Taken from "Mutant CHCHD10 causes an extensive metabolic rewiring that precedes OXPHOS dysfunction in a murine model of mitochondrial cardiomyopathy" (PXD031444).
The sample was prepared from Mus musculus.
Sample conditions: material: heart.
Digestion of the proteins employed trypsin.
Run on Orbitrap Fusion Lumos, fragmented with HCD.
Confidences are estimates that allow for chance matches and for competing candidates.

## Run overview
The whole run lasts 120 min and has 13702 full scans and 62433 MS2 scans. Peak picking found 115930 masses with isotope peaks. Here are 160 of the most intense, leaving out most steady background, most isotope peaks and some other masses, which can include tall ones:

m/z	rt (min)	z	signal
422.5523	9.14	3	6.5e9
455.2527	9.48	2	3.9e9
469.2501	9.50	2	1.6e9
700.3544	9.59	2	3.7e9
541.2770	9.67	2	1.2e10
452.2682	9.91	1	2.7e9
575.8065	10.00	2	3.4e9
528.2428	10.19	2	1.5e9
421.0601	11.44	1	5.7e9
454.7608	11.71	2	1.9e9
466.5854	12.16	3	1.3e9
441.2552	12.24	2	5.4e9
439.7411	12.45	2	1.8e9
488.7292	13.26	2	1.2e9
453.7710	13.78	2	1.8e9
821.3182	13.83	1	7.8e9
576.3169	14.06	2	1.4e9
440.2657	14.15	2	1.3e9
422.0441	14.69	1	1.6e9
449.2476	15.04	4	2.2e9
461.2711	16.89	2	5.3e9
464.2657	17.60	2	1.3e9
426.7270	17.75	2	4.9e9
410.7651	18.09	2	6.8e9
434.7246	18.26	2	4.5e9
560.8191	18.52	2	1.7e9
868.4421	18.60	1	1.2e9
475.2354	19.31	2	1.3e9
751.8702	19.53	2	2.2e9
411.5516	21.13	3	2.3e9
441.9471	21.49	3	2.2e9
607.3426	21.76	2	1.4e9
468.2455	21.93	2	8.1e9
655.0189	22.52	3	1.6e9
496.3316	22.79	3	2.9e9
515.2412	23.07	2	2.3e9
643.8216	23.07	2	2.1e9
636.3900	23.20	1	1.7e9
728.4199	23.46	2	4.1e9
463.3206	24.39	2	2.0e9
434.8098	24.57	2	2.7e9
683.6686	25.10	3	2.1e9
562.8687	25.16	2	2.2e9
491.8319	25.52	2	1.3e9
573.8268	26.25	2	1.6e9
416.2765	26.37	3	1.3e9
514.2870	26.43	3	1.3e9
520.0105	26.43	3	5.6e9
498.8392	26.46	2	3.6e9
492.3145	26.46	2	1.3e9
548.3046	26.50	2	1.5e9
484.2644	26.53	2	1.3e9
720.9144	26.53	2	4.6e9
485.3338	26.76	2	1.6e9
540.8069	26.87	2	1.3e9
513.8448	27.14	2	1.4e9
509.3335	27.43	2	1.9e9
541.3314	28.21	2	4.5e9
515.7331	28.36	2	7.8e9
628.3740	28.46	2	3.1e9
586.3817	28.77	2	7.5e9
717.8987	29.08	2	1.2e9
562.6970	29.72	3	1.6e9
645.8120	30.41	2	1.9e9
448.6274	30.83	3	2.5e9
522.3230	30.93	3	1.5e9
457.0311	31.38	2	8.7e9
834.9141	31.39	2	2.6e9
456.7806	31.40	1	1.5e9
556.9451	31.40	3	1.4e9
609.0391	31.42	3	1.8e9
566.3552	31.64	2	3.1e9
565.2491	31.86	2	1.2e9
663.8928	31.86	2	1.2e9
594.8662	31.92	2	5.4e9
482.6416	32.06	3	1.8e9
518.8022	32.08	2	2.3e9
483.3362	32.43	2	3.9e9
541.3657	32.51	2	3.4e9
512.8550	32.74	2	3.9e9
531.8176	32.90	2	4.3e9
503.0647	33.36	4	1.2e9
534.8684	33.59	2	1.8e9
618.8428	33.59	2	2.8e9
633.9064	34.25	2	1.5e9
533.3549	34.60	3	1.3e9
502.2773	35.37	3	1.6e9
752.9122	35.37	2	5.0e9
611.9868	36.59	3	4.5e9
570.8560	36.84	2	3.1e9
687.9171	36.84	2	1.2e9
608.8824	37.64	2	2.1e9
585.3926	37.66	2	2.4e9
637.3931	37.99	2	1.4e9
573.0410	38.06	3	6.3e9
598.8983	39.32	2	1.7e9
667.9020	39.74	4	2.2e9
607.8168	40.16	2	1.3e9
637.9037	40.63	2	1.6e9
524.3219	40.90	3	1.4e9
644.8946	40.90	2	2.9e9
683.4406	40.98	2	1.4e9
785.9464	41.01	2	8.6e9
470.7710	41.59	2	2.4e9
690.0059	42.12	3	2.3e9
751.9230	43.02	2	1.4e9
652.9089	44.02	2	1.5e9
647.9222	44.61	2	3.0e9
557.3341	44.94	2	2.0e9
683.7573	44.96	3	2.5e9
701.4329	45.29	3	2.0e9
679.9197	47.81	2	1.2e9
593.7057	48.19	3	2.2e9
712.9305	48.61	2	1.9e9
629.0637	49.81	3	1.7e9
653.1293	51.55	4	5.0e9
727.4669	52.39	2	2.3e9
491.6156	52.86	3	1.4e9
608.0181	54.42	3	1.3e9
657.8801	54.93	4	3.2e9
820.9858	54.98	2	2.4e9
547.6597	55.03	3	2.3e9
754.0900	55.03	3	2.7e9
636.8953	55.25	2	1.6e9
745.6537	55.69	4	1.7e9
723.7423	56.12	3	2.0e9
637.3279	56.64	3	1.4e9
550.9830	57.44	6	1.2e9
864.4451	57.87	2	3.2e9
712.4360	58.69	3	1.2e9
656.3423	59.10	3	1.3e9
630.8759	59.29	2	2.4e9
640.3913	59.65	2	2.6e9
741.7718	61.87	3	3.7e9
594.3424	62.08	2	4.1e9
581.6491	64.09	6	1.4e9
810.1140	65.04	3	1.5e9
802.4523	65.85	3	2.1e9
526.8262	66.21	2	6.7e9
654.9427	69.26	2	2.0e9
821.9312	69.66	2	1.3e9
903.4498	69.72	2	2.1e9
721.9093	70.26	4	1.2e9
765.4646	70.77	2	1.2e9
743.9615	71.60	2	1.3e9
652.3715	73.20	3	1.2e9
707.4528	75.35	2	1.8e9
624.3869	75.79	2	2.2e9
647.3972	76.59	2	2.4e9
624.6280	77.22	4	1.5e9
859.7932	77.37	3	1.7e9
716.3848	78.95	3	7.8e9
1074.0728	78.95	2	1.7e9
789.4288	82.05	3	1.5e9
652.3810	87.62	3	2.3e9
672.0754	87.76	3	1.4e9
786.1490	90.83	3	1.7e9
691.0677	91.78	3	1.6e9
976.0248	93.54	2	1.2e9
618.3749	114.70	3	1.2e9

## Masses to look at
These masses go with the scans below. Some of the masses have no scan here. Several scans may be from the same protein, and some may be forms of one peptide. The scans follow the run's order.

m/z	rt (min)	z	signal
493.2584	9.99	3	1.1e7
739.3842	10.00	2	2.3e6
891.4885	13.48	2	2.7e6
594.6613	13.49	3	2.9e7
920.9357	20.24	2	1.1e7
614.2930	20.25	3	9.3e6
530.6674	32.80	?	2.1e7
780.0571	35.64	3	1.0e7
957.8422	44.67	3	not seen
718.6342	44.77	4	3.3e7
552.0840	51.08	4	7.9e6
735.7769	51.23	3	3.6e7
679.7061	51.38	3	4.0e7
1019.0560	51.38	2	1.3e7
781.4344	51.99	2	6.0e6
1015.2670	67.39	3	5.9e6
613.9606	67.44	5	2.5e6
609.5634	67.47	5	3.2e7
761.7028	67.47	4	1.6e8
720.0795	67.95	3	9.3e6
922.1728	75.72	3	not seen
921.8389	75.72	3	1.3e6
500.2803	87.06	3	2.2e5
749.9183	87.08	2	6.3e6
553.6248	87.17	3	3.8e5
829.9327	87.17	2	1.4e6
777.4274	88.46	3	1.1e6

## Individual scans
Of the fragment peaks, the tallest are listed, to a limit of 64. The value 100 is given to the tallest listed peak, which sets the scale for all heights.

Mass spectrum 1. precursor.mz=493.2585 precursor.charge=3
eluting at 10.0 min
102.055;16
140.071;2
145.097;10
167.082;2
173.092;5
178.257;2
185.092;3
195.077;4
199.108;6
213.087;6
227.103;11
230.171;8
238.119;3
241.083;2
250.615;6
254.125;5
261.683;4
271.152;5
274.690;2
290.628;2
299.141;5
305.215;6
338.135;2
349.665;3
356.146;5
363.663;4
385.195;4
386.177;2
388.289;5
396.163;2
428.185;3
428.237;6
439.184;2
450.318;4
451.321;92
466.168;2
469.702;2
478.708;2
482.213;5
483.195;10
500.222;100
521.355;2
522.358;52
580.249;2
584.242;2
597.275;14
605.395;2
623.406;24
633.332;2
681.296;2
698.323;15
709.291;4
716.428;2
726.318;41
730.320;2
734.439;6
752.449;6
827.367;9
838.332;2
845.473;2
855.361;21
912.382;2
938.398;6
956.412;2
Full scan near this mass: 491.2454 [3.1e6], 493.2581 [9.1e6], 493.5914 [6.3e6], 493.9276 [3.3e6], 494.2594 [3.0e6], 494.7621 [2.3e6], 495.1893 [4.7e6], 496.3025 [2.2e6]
Hits:
  NRNDPEETAK[TMTpro], very high
Source protein: Major vault protein (Mvp, Q9EQK5)
Peak annotations: b4 (500.222) | y1 (451.321) | y2 (522.358) | b6 (726.318) | y3 (623.406) | b7 (855.361) | imm. E (102.055) | a6 (698.323) | b5 (597.275) | int PE (227.103) | int TA-CO (145.097) | b4-NH3 (483.195) | a7 (827.367) | y4 (752.449) | b4++ (250.615) | y4-H2O (734.439) | int DP (213.087) | cleaved tag (305.215) | b8-H2O (938.398) | int PE-CO (199.108) | b5++ (299.141) | int PEE (356.146) | b2 (271.152) | int TA (173.092) | b2-NH3 (254.125) | b4-H2O (482.213) | y2++ (261.683) | b3 (385.195) | b6++ (363.663) | b6-NH3 (709.291) | int DP-CO (185.092) | b7++ (428.185) | b8-H2O++ (469.702) | y3-H2O (605.395) | b5-NH3 (580.249) | b8 (956.412) | b7-NH3 (838.332) | int PEE-H2O (338.135) | b5-NH3++ (290.628) | int RND (386.177) | b8++ (478.708)

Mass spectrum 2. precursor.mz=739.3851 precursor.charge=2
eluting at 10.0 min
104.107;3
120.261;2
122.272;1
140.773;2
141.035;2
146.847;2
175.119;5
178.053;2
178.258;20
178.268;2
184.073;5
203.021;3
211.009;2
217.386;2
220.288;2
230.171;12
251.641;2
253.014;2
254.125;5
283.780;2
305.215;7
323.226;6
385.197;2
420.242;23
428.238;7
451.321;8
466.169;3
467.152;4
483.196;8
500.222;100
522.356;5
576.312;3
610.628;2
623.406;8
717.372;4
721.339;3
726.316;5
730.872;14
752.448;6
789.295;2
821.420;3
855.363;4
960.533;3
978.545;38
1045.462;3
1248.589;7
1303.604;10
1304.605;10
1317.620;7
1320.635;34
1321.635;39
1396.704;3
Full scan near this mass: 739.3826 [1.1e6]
The same neutral mass as scan 1, at another charge and at about the same time. Shared peaks include scan 1's b3, b4, b6, b7, y1, y2, y3 and y4.
Hits:
  NRNDPEETAK[TMTpro], very high
Source protein: Major vault protein (Mvp, Q9EQK5)
Peak annotations: b4 (500.222) | y6 (978.545) | parent-NH3++ (730.872) | b4-NH3 (483.196) | y1 (451.321) | y3 (623.406) | cleaved tag (305.215) | y4 (752.448) | b2-NH3 (254.125) | y2 (522.356) | b6 (726.316) | b7 (855.363) | y6-H2O (960.533) | b3 (385.197)

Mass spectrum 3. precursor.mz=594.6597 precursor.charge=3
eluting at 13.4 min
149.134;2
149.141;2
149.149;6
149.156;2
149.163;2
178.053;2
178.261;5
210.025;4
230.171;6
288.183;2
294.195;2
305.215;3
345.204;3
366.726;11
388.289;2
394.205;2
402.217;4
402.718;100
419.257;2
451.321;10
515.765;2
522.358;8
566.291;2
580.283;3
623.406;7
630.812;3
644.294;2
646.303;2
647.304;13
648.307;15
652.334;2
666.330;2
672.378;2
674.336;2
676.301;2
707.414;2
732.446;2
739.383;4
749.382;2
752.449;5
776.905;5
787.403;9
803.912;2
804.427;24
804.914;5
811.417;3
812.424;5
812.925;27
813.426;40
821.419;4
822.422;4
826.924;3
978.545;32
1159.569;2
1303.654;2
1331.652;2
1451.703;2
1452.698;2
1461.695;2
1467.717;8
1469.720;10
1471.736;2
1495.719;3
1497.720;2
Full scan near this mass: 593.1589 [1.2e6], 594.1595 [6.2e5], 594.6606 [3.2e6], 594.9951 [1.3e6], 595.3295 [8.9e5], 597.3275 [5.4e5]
Compared with scan 2, the neutral mass is about 304.20 Da heavier. The peaks in common include that scan's y1, y2, y3, y4 and y6. Moved by the same mass: scan 2's b4 to 804.427, b7 to 1159.569.
Hits:
  [TMTpro]-NRNDPEETAK[TMTpro], very high
Source protein: Major vault protein (Mvp, Q9EQK5)
Peak annotations: b4++ (402.718) | y6 (978.545) | b4 (804.427) | y1 (451.321) | b4-NH3 (787.403) | y2 (522.358) | y3 (623.406) | y4 (752.449) | b7++ (580.283) | b8++ (630.812) | cleaved tag (305.215) | b3++ (345.204) | b6++ (515.765) | b9++ (666.330) | b2++ (288.183) | b4-NH3++ (394.205) | b9 (1331.652) | a9 (1303.654) | b3-NH3 (672.378) | b1 (419.257) | b7 (1159.569)

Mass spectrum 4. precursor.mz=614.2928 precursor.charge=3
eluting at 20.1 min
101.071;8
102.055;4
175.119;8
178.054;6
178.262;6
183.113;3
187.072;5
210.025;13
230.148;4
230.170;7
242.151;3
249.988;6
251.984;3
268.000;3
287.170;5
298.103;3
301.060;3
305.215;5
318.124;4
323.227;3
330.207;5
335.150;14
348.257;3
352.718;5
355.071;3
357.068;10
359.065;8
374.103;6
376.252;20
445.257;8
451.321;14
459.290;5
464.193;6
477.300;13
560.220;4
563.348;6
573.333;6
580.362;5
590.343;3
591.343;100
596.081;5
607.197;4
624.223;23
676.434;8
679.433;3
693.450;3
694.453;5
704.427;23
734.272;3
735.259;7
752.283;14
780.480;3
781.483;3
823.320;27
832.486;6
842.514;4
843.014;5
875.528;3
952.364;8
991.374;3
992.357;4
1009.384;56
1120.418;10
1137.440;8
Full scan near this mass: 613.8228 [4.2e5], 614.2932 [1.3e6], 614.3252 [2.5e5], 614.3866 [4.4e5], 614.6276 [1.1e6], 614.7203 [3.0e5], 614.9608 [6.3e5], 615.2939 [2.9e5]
Hits:
  [TMTpro]-ATNLQGEAQC[Carbamidomethyl]EC[Carbamidomethyl]R, very high
Source protein: Myosin-binding protein C, cardiac-type (Mybpc3, O70468)
Peak annotations: b3 (591.343) | y8 (1009.384) | y6 (823.320) | b4 (704.427) | y4 (624.223) | b1 (376.252) | y5 (752.283) | y2 (335.150) | b2 (477.300) | y9-NH3 (1120.418) | a4 (676.434) | y1 (175.119) | y7 (952.364) | y9 (1137.440) | imm. Q (101.071) | y5-NH3 (735.259) | b3-H2O (573.333) | a3 (563.348) | b5 (832.486) | y3 (464.193) | b2-H2O (459.290) | int GE (187.072) | cleaved tag (305.215) | y8-NH3 (992.357) | imm. E (102.055) | y9-H2O++ (560.220) | y4-NH3 (607.197) | y2-NH3 (318.124) | y8-H2O (991.374) | y5-H2O (734.272) | a1 (348.257) | int LQ (242.151)

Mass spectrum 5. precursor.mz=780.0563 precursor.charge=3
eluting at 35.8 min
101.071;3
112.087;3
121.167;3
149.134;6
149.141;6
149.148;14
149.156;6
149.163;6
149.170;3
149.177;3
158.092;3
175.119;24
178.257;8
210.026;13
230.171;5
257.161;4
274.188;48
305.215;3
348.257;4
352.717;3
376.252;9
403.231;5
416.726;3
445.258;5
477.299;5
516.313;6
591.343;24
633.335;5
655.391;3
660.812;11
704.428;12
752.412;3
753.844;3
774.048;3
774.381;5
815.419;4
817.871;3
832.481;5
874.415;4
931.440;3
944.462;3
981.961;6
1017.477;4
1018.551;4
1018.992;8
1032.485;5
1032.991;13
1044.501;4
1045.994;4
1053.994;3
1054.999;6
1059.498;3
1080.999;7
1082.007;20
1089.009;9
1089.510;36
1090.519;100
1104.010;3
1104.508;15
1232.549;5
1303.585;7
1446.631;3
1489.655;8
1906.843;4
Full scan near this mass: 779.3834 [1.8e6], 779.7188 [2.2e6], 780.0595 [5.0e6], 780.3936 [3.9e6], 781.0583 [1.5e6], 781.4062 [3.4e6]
Relative to scan 4, the neutral mass is about 497.29 Da heavier. The peaks in common include that scan's b1, b2, b3, b4, b5 and y1.
Hits:
  [TMTpro]-ATNLQGEAQC[Carbamidomethyl]EC[Carbamidomethyl]RLEVR, very high
Source protein: Myosin-binding protein C, cardiac-type (Mybpc3, O70468)
Peak annotations: y2 (274.188) | y1 (175.119) | b3 (591.343) | b15++ (1032.991) | b4 (704.428) | y10++ (660.812) | b1 (376.252) | y12-NH3 (1489.655) | y10-NH3 (1303.585) | y16++ (981.961) | y4 (516.313) | b2 (477.299) | y9-NH3 (1232.549) | parent-NH3+++ (774.381) | y3 (403.231) | b5 (832.481) | a1 (348.257) | y2-NH3 (257.161) | y6-NH3 (815.419) | b7 (1018.551) | y14++ (874.415) | imm. Q (101.071) | y15++ (931.440) | y1-NH3 (158.092) | cleaved tag (305.215) | y12++ (753.844) | y7-NH3 (944.462) | imm. R-NH3 (112.087) | y6++ (416.726) | y5-NH3 (655.391) | y13++ (817.871) | parent-H2O+++ (774.048)

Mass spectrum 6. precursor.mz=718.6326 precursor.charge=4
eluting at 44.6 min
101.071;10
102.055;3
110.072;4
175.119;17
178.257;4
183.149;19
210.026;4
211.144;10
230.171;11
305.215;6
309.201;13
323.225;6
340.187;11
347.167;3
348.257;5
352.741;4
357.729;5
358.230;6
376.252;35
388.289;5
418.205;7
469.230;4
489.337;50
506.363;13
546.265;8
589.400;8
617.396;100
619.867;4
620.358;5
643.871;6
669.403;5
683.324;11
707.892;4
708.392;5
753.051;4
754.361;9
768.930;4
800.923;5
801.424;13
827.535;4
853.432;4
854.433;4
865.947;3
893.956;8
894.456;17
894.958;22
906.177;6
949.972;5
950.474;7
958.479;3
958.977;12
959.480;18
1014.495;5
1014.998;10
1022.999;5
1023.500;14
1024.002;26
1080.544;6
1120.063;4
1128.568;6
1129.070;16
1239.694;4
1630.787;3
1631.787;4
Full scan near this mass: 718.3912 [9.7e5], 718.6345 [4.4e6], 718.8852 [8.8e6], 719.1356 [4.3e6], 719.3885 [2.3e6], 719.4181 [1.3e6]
Hits:
  [TMTpro]-ALQPLEEGEGEEK[TMTpro]VAHQAGDR, very high
Source protein: Major vault protein (Mvp, Q9EQK5)
Peak annotations: b3 (617.396) | b2 (489.337) | b1 (376.252) | y14++ 2nd isotope (894.958) | int PL-CO (183.149) | y1 (175.119) | y14++ isotope (894.456) | int PLE (340.187) | y6 (683.324) | imm. Q (101.071) | int PL (211.144) | y16-NH3++ isotope (1014.998) | y7 (754.361) | y14++ (893.956) | y5 (546.265) | a3 (589.400) | y4 (418.205) | y15-NH3++ isotope (950.474) | cleaved tag (305.215) | y16-NH3++ (1014.495) | y12++ (800.923) | a1 (348.257) | y15-NH3++ (949.972) | y10++ isotope (708.392) | y16++ (1022.999) | b5 (827.535) | int PLEE (469.230) | y10++ (707.892) | y8 isotope (854.433) | imm. H (110.072) | y8 (853.432) | imm. E (102.055) | y3 (347.167) | y15++ (958.479)

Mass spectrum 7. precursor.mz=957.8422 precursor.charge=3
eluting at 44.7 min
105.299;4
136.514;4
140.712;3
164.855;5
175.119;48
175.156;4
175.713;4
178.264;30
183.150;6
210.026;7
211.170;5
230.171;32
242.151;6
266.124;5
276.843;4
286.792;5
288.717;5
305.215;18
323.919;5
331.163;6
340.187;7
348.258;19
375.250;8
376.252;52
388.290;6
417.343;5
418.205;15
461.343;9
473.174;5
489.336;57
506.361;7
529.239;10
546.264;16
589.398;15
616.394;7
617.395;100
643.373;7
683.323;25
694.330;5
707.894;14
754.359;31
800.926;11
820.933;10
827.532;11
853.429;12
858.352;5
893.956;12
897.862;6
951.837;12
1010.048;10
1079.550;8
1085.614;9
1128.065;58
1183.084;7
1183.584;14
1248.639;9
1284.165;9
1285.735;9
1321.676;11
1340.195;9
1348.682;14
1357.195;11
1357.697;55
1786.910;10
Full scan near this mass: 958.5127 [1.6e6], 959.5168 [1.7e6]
Same neutral mass as scan 6, at another charge and at about the same time. Shared peaks include scan 6's y4, y5, y6, y7, y8, y10++, y12++ and y14++.
Hits:
  [TMTpro]-ALQPLEEGEGEEK[TMTpro]VAHQAGDR, very high
Source protein: Major vault protein (Mvp, Q9EQK5)
Peak annotations: b3 (617.395) | y18++ (1128.065) | b2 (489.336) | b1 (376.252) | y1 (175.119) | y7 (754.359) | y6 (683.323) | a1 (348.258) | cleaved tag (305.215) | y5 (546.264) | y4 (418.205) | a3 (589.398) | y19-NH3++ (1183.584) | y10++ (707.894) | y14++ (893.956) | y8 (853.429) | parent-H2O+++ (951.837) | y12++ (800.926) | b5 (827.532) | b13++ (1010.048) | y14 (1786.910) | y5-NH3 (529.239) | b7 (1085.614) | b20-H2O++ (1340.195) | y9 (1285.735) | a2 (461.343) | y20++ (1248.639) | y17++ (1079.550) | int PLE (340.187) | y9++ (643.373) | y19-H2O++ (1183.084) | int LQ (242.151) | int HQ (266.124)

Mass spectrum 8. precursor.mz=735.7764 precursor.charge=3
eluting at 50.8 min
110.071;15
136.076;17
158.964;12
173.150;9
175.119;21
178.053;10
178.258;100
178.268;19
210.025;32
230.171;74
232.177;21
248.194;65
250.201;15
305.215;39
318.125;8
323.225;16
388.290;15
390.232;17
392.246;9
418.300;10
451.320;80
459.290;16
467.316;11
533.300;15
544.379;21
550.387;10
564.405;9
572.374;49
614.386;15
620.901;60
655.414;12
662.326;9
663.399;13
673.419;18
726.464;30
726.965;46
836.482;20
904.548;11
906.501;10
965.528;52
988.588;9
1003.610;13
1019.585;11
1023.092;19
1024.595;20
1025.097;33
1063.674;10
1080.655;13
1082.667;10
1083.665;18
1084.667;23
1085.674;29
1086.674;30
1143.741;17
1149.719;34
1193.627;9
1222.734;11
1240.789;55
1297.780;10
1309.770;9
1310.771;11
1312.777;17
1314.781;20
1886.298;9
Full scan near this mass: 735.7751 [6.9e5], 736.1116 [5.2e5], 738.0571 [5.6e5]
Hits:
  [TMTpro]-PGITYEPPK[TMTpro]YK[TMTpro], very high
Source protein: Myosin-binding protein C, cardiac-type (Mybpc3, O70468)
Peak annotations: y1 (451.320) | y5++ (620.901) | y5 (1240.789) | b6 (965.528) | b3 (572.374) | cleaved tag (305.215) | a3 (544.379) | b5 (836.482) | b4 (673.419) | imm. Y (136.076) | y4 (1143.741) | b2 (459.290) | y2 (614.386) | b4-H2O (655.414)

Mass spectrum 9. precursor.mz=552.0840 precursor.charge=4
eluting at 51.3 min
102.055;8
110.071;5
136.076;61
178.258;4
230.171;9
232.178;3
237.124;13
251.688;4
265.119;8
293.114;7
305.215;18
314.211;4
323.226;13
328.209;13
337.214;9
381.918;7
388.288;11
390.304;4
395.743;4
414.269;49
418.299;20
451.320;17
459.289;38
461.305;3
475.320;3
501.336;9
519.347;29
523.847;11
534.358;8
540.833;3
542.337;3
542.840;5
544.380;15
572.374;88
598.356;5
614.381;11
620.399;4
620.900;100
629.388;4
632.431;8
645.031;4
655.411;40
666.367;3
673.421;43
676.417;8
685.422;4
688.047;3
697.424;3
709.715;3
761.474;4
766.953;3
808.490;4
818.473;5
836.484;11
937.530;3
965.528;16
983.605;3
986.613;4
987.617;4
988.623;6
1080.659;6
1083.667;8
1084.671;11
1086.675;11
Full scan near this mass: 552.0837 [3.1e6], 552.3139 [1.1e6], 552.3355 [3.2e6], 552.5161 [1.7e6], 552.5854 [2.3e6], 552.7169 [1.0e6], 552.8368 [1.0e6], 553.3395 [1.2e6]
Same neutral mass as scan 8, in a different charge state. The peaks in common include scan 8's b2, b3, b4, b5, b6, y1, y2 and y5++.
Hits:
  [TMTpro]-PGITYEPPK[TMTpro]YK[TMTpro], very high
Source protein: Myosin-binding protein C, cardiac-type (Mybpc3, O70468)
Peak annotations: y5++ (620.900) | b3 (572.374) | imm. Y (136.076) | y5+++ (414.269) | b4 (673.421) | b4-H2O (655.411) | b2 (459.289) | cleaved tag (305.215) | y1 (451.320) | b6 (965.528) | a3 (544.380) | int TY-CO (237.124) | y3++ (523.847) | y2 (614.381) | b5 (836.484) | y6-H2O++ (676.417) | imm. E (102.055) | int TY (265.119) | int YE (293.114) | y4+++ (381.918) | b5-H2O (818.473) | a5 (808.490) | y6++ (685.422) | a6 (937.530) | y7++ (766.953)

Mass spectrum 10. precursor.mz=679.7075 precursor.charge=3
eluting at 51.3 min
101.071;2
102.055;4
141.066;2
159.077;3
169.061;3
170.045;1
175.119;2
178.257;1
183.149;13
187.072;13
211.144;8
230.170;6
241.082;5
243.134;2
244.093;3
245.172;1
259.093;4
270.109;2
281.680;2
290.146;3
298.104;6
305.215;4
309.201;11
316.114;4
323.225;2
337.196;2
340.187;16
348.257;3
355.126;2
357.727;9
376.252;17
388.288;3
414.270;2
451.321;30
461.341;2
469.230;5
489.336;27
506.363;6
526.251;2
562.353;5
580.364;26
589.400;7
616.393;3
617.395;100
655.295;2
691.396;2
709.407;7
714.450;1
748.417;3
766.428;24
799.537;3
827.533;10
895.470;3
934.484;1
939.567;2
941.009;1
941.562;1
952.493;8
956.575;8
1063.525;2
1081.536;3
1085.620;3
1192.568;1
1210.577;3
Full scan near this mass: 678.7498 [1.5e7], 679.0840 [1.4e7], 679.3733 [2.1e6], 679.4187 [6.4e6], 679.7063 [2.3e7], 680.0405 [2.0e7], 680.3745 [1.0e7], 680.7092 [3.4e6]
Relative to scan 6, the neutral mass is about 834.40 Da lighter. The peaks in common include scan 6's b1, b2, b3 and b5.
Hits:
  [TMTpro]-ALQPLEEGEGEEK[TMTpro], very high
Source protein: Major vault protein (Mvp, Q9EQK5)
Peak annotations: b3 (617.395) | y1 (451.321) | b2 (489.336) | y2 (580.364) | y4 (766.428) | b1 (376.252) | int PLE (340.187) | int PL-CO (183.149) | int EG (187.072) | b5 (827.533) | int PL (211.144) | y6 (952.493) | b6 (956.575) | a3 (589.400) | y3 (709.407) | int EEG-H2O (298.104) | int PLEE (469.230) | int EE-H2O (241.082) | y2-H2O (562.353) | int EE (259.093) | int EEG (316.114) | cleaved tag (305.215) | imm. E (102.055) | y7 (1081.536) | a5 (799.537) | y5 (895.470) | int EG-H2O (169.061) | int EG-CO (159.077) | y4-H2O (748.417) | a1 (348.257) | b7 (1085.620) | y8 (1210.577) | int GEG (244.093) | a2 (461.341) | int PLEEG (526.251) | y3-H2O (691.396) | y2-H2O++ (281.680) | imm. Q (101.071) | int PLEEGE (655.295) | y7-H2O (1063.525) | int LE (243.134) | y6-H2O (934.484) | b4 (714.450) | y8-H2O (1192.568)

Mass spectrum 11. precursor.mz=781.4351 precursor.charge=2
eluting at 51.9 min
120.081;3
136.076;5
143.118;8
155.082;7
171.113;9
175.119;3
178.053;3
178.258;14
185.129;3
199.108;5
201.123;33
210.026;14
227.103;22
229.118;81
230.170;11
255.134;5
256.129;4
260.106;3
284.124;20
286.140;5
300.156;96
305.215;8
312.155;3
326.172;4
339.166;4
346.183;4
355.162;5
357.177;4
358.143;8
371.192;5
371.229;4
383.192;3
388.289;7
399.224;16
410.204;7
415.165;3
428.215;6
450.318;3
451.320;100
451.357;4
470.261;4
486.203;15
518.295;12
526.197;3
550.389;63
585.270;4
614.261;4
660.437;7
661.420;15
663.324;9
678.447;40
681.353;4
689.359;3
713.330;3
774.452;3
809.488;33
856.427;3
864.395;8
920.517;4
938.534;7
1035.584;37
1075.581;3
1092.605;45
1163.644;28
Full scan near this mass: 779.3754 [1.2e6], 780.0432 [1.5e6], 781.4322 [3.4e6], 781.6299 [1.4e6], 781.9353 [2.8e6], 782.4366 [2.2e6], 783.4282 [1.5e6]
Hits:
  DLAVAGPEMQVK[TMTpro], very high
Source protein: Major vault protein (Mvp, Q9EQK5)
Peak annotations: y1 (451.320) | b3 (300.156) | b2 (229.118) | y2 (550.389) | y7 (1092.605) | y3 (678.447) | y6 (1035.584) | a2 (201.123) | y4 (809.488) | y8 (1163.644) | int PE (227.103) | int GPE (284.124) | b4 (399.224) | int PEMQ (486.203) | y3-NH3 (661.420) | y6++ (518.295) | int AV (171.113) | int AV-CO (143.118) | cleaved tag (305.215) | int PEM (358.143) | y3-H2O (660.437) | int GP (155.082) | y5 (938.534) | int AGPE (355.162) | int PE-CO (199.108) | y5-H2O (920.517) | a4 (371.229) | b5 (470.261) | int PEMQV (585.270) | int GPEM (415.165) | int MQ (260.106) | y7-NH3 (1075.581) | int LA (185.129)

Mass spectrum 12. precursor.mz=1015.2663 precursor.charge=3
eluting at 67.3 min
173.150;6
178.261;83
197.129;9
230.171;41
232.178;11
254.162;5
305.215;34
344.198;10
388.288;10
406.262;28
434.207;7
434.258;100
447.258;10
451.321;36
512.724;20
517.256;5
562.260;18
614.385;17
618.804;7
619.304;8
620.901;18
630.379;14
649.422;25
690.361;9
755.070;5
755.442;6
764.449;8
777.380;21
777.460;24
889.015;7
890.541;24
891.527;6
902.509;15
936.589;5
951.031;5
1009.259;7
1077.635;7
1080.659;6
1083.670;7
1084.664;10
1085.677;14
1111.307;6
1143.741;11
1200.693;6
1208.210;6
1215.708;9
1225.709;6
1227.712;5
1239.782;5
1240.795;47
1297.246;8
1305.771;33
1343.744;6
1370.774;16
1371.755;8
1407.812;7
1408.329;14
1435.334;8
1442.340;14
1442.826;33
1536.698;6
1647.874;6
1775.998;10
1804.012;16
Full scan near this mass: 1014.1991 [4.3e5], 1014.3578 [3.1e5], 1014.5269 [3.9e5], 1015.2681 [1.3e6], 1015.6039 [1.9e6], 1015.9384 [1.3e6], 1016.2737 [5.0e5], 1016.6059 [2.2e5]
Against scan 8, the neutral mass is about 838.47 Da heavier. Shared peaks include scan 8's y1, y2, y4, y5 and y5++. Moved by the same mass: that scan's b6 to 1804.012 (b13 here).
Hits:
  [TMTpro]-EPVFIPRPGITYEPPK[TMTpro]YK[TMTpro], high
Source protein: Myosin-binding protein C, cardiac-type (Mybpc3, O70468)
Peak annotations: b1 (434.258) | y5 (1240.795) | y1 (451.321) | cleaved tag (305.215) | y17++ (1305.771) | a1 (406.262) | b5 (890.541) | y5++ (620.901) | y2 (614.385) | b13 (1804.012) | b13++ (902.509) | b3 (630.379) | y4 (1143.741) | int PVF (344.198) | a13 (1775.998) | int PV (197.129) | b16++ (1215.708) | b17++ (1297.246) | y13++ (1077.635) | parent-H2O+++ (1009.259) | b14++ (951.031) | int PR (254.162)

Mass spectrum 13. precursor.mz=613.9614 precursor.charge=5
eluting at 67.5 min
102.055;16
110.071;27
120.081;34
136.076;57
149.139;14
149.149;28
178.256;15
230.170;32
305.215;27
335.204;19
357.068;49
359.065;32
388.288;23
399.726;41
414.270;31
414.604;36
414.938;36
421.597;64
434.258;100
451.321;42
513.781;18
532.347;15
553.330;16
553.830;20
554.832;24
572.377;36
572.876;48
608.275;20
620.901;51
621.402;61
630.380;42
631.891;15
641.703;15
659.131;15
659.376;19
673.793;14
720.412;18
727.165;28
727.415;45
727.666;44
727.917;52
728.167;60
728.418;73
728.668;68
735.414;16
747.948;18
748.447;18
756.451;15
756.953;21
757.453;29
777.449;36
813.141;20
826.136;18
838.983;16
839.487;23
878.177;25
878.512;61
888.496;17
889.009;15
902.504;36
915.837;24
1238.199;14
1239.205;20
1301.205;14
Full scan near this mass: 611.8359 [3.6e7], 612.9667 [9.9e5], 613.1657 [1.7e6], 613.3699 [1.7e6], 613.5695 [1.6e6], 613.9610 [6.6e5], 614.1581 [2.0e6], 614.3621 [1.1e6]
Hits:
  [TMTpro]-EPVFIPRPGITYEPPK[TMTpro]YK[TMTpro] + a sodium ion in place of a proton (+21.982 Da) (site open), low
Source protein: Myosin-binding protein C, cardiac-type (Mybpc3, O70468), if the peptide is right
Peak annotations: b1 (434.258) | y17+++ isotope (878.512) | y5++ isotope (621.402) | imm. Y (136.076) | y5++ (620.901) | y4++ isotope (572.876) | b3 (630.380) | y1 (451.321) | y4++ (572.377) | b4 (777.449) | y5+++ 2nd isotope (414.938) | y5+++ isotope (414.604) | imm. F (120.081) | y5+++ (414.270) | b11++ 2nd isotope (757.453) | cleaved tag (305.215) | y17+++ (878.177) | b11++ isotope (756.953) | imm. E (102.055) | y11+++ (641.703) | b11++ (756.451)

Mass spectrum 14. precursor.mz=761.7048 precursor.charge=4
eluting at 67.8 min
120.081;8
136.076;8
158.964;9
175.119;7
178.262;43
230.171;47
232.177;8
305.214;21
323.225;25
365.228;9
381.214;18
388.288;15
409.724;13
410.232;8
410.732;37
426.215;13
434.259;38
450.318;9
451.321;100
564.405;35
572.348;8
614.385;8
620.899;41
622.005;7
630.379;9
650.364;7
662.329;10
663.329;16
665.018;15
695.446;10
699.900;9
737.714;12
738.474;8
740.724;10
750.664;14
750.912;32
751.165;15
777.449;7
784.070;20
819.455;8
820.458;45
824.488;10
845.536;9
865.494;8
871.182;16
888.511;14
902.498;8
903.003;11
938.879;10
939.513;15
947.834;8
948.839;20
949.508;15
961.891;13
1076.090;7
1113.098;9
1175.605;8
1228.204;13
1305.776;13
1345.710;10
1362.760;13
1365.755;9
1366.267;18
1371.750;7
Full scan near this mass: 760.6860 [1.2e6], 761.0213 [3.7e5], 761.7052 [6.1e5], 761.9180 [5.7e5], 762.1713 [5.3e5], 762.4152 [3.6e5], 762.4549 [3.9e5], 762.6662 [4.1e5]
Same neutral mass as scan 12, in a different charge state. The peaks in common include scan 12's b1, b3, b13++, y1, y2, y5++ and y17++.
Hits:
  [TMTpro]-EPVFIPRPGITYEPPK[TMTpro]YK[TMTpro], high
Source protein: Myosin-binding protein C, cardiac-type (Mybpc3, O70468)
Peak annotations: y1 (451.321) | y5++ (620.899) | b1 (434.259) | cleaved tag (305.214) | y17++ (1305.776) | b13++ isotope (903.003) | b3 (630.379) | imm. Y (136.076) | b7++ (572.348) | y2 (614.385) | b13++ (902.498) | imm. F (120.081) | b4 (777.449)

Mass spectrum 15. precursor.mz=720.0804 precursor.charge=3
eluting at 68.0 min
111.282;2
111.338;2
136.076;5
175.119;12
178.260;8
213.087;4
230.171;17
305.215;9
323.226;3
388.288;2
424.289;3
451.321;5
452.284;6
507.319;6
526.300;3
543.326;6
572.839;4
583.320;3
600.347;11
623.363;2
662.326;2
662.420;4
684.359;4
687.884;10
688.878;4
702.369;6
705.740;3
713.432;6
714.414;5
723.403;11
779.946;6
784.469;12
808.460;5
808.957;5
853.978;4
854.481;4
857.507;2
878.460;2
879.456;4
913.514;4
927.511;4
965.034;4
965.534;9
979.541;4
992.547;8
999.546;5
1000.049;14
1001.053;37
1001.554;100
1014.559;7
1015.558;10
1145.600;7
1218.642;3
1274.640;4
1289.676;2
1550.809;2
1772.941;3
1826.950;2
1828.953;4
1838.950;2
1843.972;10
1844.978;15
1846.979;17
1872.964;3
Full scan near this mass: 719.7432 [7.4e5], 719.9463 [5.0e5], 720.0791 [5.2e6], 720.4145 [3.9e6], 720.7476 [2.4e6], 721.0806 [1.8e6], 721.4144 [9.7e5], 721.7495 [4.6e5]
Hits:
  [TMTpro]-FK[TMTpro]EMTEALGPGTIR, very high
Source protein: Major vault protein (Mvp, Q9EQK5)
Peak annotations: y8 (784.469) | y1 (175.119) | y6 (600.347) | b7++ (723.403) | b6++ (687.884) | cleaved tag (305.215) | y10 (1014.559) | y11 (1145.600) | y5 (543.326) | b1 (452.284) | b8++ (779.946) | b3++ (507.319) | y7 (713.432) | b9++ isotope (808.957) | b9++ (808.460) | b12-NH3++ (927.511) | y9 (913.514) | y13++ isotope (854.481) | y12 (1274.640) | b4++ (572.839) | y13++ (853.978) | y6-NH3 (583.320) | a1 (424.289) | y5-NH3 (526.300) | b5++ (623.363)

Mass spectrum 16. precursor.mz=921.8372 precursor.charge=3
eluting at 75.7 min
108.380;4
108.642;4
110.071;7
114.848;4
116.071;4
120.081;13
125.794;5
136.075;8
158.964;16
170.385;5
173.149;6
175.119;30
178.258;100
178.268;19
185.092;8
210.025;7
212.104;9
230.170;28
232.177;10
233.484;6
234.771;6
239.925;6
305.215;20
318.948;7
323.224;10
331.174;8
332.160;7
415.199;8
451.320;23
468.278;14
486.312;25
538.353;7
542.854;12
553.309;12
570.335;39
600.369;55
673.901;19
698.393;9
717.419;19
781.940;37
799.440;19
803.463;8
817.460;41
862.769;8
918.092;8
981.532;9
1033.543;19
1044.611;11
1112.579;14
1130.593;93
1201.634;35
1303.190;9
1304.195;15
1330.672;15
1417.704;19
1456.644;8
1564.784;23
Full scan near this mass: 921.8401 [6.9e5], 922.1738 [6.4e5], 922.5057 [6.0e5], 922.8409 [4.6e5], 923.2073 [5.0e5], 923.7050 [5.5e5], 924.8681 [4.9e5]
Hits:
  [TMTpro]-YK[TMTpro]ALDFSEAPSFTQPLANR, very high
Source protein: Myosin-binding protein C, cardiac-type (Mybpc3, O70468)
Peak annotations: y10 (1130.593) | b5++ (600.369) | b9++ (817.460) | y5 (570.335) | b8++ (781.940) | y11 (1201.634) | y1 (175.119) | b3++ (486.312) | y14 (1564.784) | cleaved tag (305.215) | y7 (799.440) | y9 (1033.543) | y13 (1417.704) | b7++ (717.419) | b6++ (673.901) | y12 (1330.672) | b1 (468.278) | y10-H2O (1112.579) | imm. F (120.081) | y5-NH3 (553.309) | b4++ (542.854) | y6 (698.393) | int PS (185.092) | imm. Y (136.075) | int PSF (332.160)

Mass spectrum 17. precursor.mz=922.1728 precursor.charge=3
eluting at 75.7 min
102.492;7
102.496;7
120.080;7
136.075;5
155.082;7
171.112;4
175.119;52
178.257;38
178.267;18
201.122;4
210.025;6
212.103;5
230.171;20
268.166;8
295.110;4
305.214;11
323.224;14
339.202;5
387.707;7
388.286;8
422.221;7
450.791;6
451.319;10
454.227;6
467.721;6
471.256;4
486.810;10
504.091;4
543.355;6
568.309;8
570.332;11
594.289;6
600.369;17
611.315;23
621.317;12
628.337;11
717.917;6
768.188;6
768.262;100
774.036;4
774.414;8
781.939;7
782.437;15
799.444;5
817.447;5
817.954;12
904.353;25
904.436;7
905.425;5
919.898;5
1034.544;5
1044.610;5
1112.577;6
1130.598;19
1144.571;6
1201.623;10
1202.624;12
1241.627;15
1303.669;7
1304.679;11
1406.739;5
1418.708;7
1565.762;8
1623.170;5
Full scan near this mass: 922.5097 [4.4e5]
Hits:
  [TMTpro]-YK[TMTpro]ALDFSEAPSFTQPLANR at M+1, high
Source protein: Myosin-binding protein C, cardiac-type (Mybpc3, O70468)
Peak annotations: y1 (175.119) | y10 (1130.598) | b5++ (600.369) | b8++ isotope (782.437) | y11 isotope (1202.624) | b9++ isotope (817.954) | y5 (570.332) | cleaved tag (305.214) | y11 (1201.623) | imm. F (120.080) | b8++ (781.939) | y10-H2O (1112.577) | b2++ (450.791) | int QPL (339.202) | imm. Y (136.075) | b9++ (817.447) | y7 (799.444)

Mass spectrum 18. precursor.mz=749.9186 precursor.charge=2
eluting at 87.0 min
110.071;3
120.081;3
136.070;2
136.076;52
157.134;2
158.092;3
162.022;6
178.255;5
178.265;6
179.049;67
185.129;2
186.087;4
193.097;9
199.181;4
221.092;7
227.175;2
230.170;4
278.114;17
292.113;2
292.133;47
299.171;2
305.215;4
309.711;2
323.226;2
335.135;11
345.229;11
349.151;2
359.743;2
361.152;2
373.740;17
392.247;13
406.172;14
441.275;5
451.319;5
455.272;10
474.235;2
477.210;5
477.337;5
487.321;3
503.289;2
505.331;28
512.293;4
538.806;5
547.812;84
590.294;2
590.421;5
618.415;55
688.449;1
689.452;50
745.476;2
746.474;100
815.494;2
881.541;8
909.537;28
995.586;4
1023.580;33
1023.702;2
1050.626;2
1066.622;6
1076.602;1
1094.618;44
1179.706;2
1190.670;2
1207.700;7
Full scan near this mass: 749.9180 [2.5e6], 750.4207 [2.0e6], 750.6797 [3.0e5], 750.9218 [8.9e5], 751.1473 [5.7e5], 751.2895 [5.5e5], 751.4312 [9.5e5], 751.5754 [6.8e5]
Hits:
  [TMTpro]-SIIAGYNAILC[Carbamidomethyl], very high
Source protein: Myosin-binding protein C, cardiac-type (Mybpc3, O70468)
Peak annotations: b5 (746.474) | y1 (179.049) | b3 (618.415) | imm. Y (136.076) | b4 (689.452) | y2 (292.133) | b8 (1094.618) | b7 (1023.580) | b2 (505.331) | b6 (909.537) | int YN (278.114) | int AGYN (406.172) | b1 (392.247) | int GYN (335.135) | int GY-CO (193.097) | a6 (881.541) | int GY (221.092) | b9 (1207.700) | a8 (1066.622) | a2 (477.337) | a3 (590.421) | cleaved tag (305.215) | int II-CO (199.181) | int NA (186.087) | a7 (995.586) | int NA-CO (158.092) | b2-H2O (487.321) | int IA-CO (157.134) | int NAI (299.171) | int IA (185.129) | y5 (590.294) | int YNA (349.151) | a9 (1179.706) | int II (227.175) | b9-NH3 (1190.670) | b8-H2O (1076.602)

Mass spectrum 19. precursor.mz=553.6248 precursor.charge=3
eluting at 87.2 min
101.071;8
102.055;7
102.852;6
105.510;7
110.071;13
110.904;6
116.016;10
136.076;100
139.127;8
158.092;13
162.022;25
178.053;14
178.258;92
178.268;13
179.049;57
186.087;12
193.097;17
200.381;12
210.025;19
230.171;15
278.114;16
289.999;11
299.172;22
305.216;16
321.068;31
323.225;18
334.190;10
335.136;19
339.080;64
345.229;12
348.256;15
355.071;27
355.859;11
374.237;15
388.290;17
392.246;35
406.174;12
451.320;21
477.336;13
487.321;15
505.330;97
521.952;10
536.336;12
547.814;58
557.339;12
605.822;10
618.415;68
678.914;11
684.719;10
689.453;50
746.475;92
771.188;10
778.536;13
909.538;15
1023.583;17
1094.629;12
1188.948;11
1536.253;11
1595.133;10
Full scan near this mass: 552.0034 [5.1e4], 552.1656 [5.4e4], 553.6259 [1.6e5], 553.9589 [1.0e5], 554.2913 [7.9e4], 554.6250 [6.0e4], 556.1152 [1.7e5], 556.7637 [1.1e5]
Relative to scan 18, the neutral mass is about 160.03 Da heavier. Shared peaks include that scan's b2, b3, b4, b5, b6, b7, b8 and y1.
Hits:
  [TMTpro]-SIIAGYNAILC[Carbamidomethyl]C[Carbamidomethyl], very high
Source protein: Myosin-binding protein C, cardiac-type (Mybpc3, O70468)
Peak annotations: imm. Y (136.076) | b2 (505.330) | b5 (746.475) | b3 (618.415) | y2 (339.080) | y1 (179.049) | b4 (689.453) | b1 (392.246) | y2-H2O (321.068) | int NAI (299.172) | int GYN (335.136) | b7 (1023.583) | cleaved tag (305.216) | int YN (278.114) | b6 (909.538) | b2-H2O (487.321) | a2 (477.336) | int NA-CO (158.092) | b8 (1094.629) | int NA (186.087) | int AGYN (406.174)

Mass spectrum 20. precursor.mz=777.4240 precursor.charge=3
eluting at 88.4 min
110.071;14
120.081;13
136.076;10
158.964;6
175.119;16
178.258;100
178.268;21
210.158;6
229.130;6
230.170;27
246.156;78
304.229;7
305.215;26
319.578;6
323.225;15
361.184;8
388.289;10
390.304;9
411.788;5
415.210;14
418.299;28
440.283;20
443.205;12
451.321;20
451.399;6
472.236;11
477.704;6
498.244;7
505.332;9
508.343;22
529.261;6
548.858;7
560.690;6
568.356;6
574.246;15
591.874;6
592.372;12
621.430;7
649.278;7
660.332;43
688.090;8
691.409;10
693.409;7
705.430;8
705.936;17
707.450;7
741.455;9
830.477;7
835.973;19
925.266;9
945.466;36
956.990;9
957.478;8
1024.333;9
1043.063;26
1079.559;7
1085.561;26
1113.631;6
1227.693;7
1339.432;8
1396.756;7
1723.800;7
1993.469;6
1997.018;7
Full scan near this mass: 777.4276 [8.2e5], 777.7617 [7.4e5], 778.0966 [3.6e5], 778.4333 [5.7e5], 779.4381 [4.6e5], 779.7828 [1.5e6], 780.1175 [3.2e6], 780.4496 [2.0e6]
Hits:
  [TMTpro]-ISWFK[TMTpro]N[Deamidated]GLDLGEDAR, very high
Source protein: Myosin-binding protein C, cardiac-type (Mybpc3, O70468)
Peak annotations: y2 (246.156) | y6 (660.332) | y9 (945.466) | b1 (418.299) | b13++ (1043.063) | cleaved tag (305.215) | b9++ (835.973) | y1 (175.119) | imm. F (120.081) | b3 (691.409) | y14++ (956.990) | a1 (390.304) | b2 (505.332) | y3 (361.184) | b6++ (693.409) | y2-NH3 (229.130)

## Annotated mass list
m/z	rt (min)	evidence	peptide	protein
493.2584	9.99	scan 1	NRNDPEETAK[TMTpro]	Mvp
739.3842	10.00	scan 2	NRNDPEETAK[TMTpro]	Mvp
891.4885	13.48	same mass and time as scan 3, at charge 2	[TMTpro]-NRNDPEETAK[TMTpro]	Mvp
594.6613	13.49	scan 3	[TMTpro]-NRNDPEETAK[TMTpro]	Mvp
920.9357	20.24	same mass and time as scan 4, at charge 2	[TMTpro]-ATNLQGEAQC[Carbamidomethyl]EC[Carbamidomethyl]R	Mybpc3
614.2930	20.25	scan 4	[TMTpro]-ATNLQGEAQC[Carbamidomethyl]EC[Carbamidomethyl]R	Mybpc3
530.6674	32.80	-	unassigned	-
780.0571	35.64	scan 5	[TMTpro]-ATNLQGEAQC[Carbamidomethyl]EC[Carbamidomethyl]RLEVR	Mybpc3
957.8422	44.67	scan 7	[TMTpro]-ALQPLEEGEGEEK[TMTpro]VAHQAGDR	Mvp
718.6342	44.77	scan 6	[TMTpro]-ALQPLEEGEGEEK[TMTpro]VAHQAGDR	Mvp
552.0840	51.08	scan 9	[TMTpro]-PGITYEPPK[TMTpro]YK[TMTpro]	Mybpc3
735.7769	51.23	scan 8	[TMTpro]-PGITYEPPK[TMTpro]YK[TMTpro]	Mybpc3
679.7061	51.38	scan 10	[TMTpro]-ALQPLEEGEGEEK[TMTpro]	Mvp
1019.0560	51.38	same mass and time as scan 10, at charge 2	[TMTpro]-ALQPLEEGEGEEK[TMTpro]	Mvp
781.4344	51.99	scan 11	DLAVAGPEMQVK[TMTpro]	Mvp
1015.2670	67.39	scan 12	[TMTpro]-EPVFIPRPGITYEPPK[TMTpro]YK[TMTpro]	Mybpc3
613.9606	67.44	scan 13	[TMTpro]-EPVFIPRPGITYEPPK[TMTpro]YK[TMTpro], carrying a sodium ion in place of a proton (+21.982 Da) at an undetermined site (only a guess)	Mybpc3, if the peptide is right
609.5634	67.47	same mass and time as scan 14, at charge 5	[TMTpro]-EPVFIPRPGITYEPPK[TMTpro]YK[TMTpro]	Mybpc3
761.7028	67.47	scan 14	[TMTpro]-EPVFIPRPGITYEPPK[TMTpro]YK[TMTpro]	Mybpc3
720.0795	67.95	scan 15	[TMTpro]-FK[TMTpro]EMTEALGPGTIR	Mvp
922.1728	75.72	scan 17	[TMTpro]-YK[TMTpro]ALDFSEAPSFTQPLANR at M+1	Mybpc3
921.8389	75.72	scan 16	[TMTpro]-YK[TMTpro]ALDFSEAPSFTQPLANR	Mybpc3
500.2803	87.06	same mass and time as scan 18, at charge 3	[TMTpro]-SIIAGYNAILC[Carbamidomethyl]	Mybpc3
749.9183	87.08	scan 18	[TMTpro]-SIIAGYNAILC[Carbamidomethyl]	Mybpc3
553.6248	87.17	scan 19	[TMTpro]-SIIAGYNAILC[Carbamidomethyl]C[Carbamidomethyl]	Mybpc3
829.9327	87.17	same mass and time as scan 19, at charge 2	[TMTpro]-SIIAGYNAILC[Carbamidomethyl]C[Carbamidomethyl]	Mybpc3
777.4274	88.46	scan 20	[TMTpro]-ISWFK[TMTpro]N[Deamidated]GLDLGEDAR	Mybpc3

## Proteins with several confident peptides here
- Scans 1, 2, 3, 6, 7, 10, 11 and 15: 5 peptides of Major vault protein (Mvp, Q9EQK5). These scans cover residues 336-356, 551-560 and 795-820 of its 861 residues.
- Scans 4, 5, 8, 9, 12, 14, 16, 17, 18, 19 and 20: 8 peptides of Myosin-binding protein C, cardiac-type (Mybpc3, O70468). These scans cover residues 1152-1198, 1208-1222 and 1251-1267 of its 1270 residues. Scan 13 may belong here too.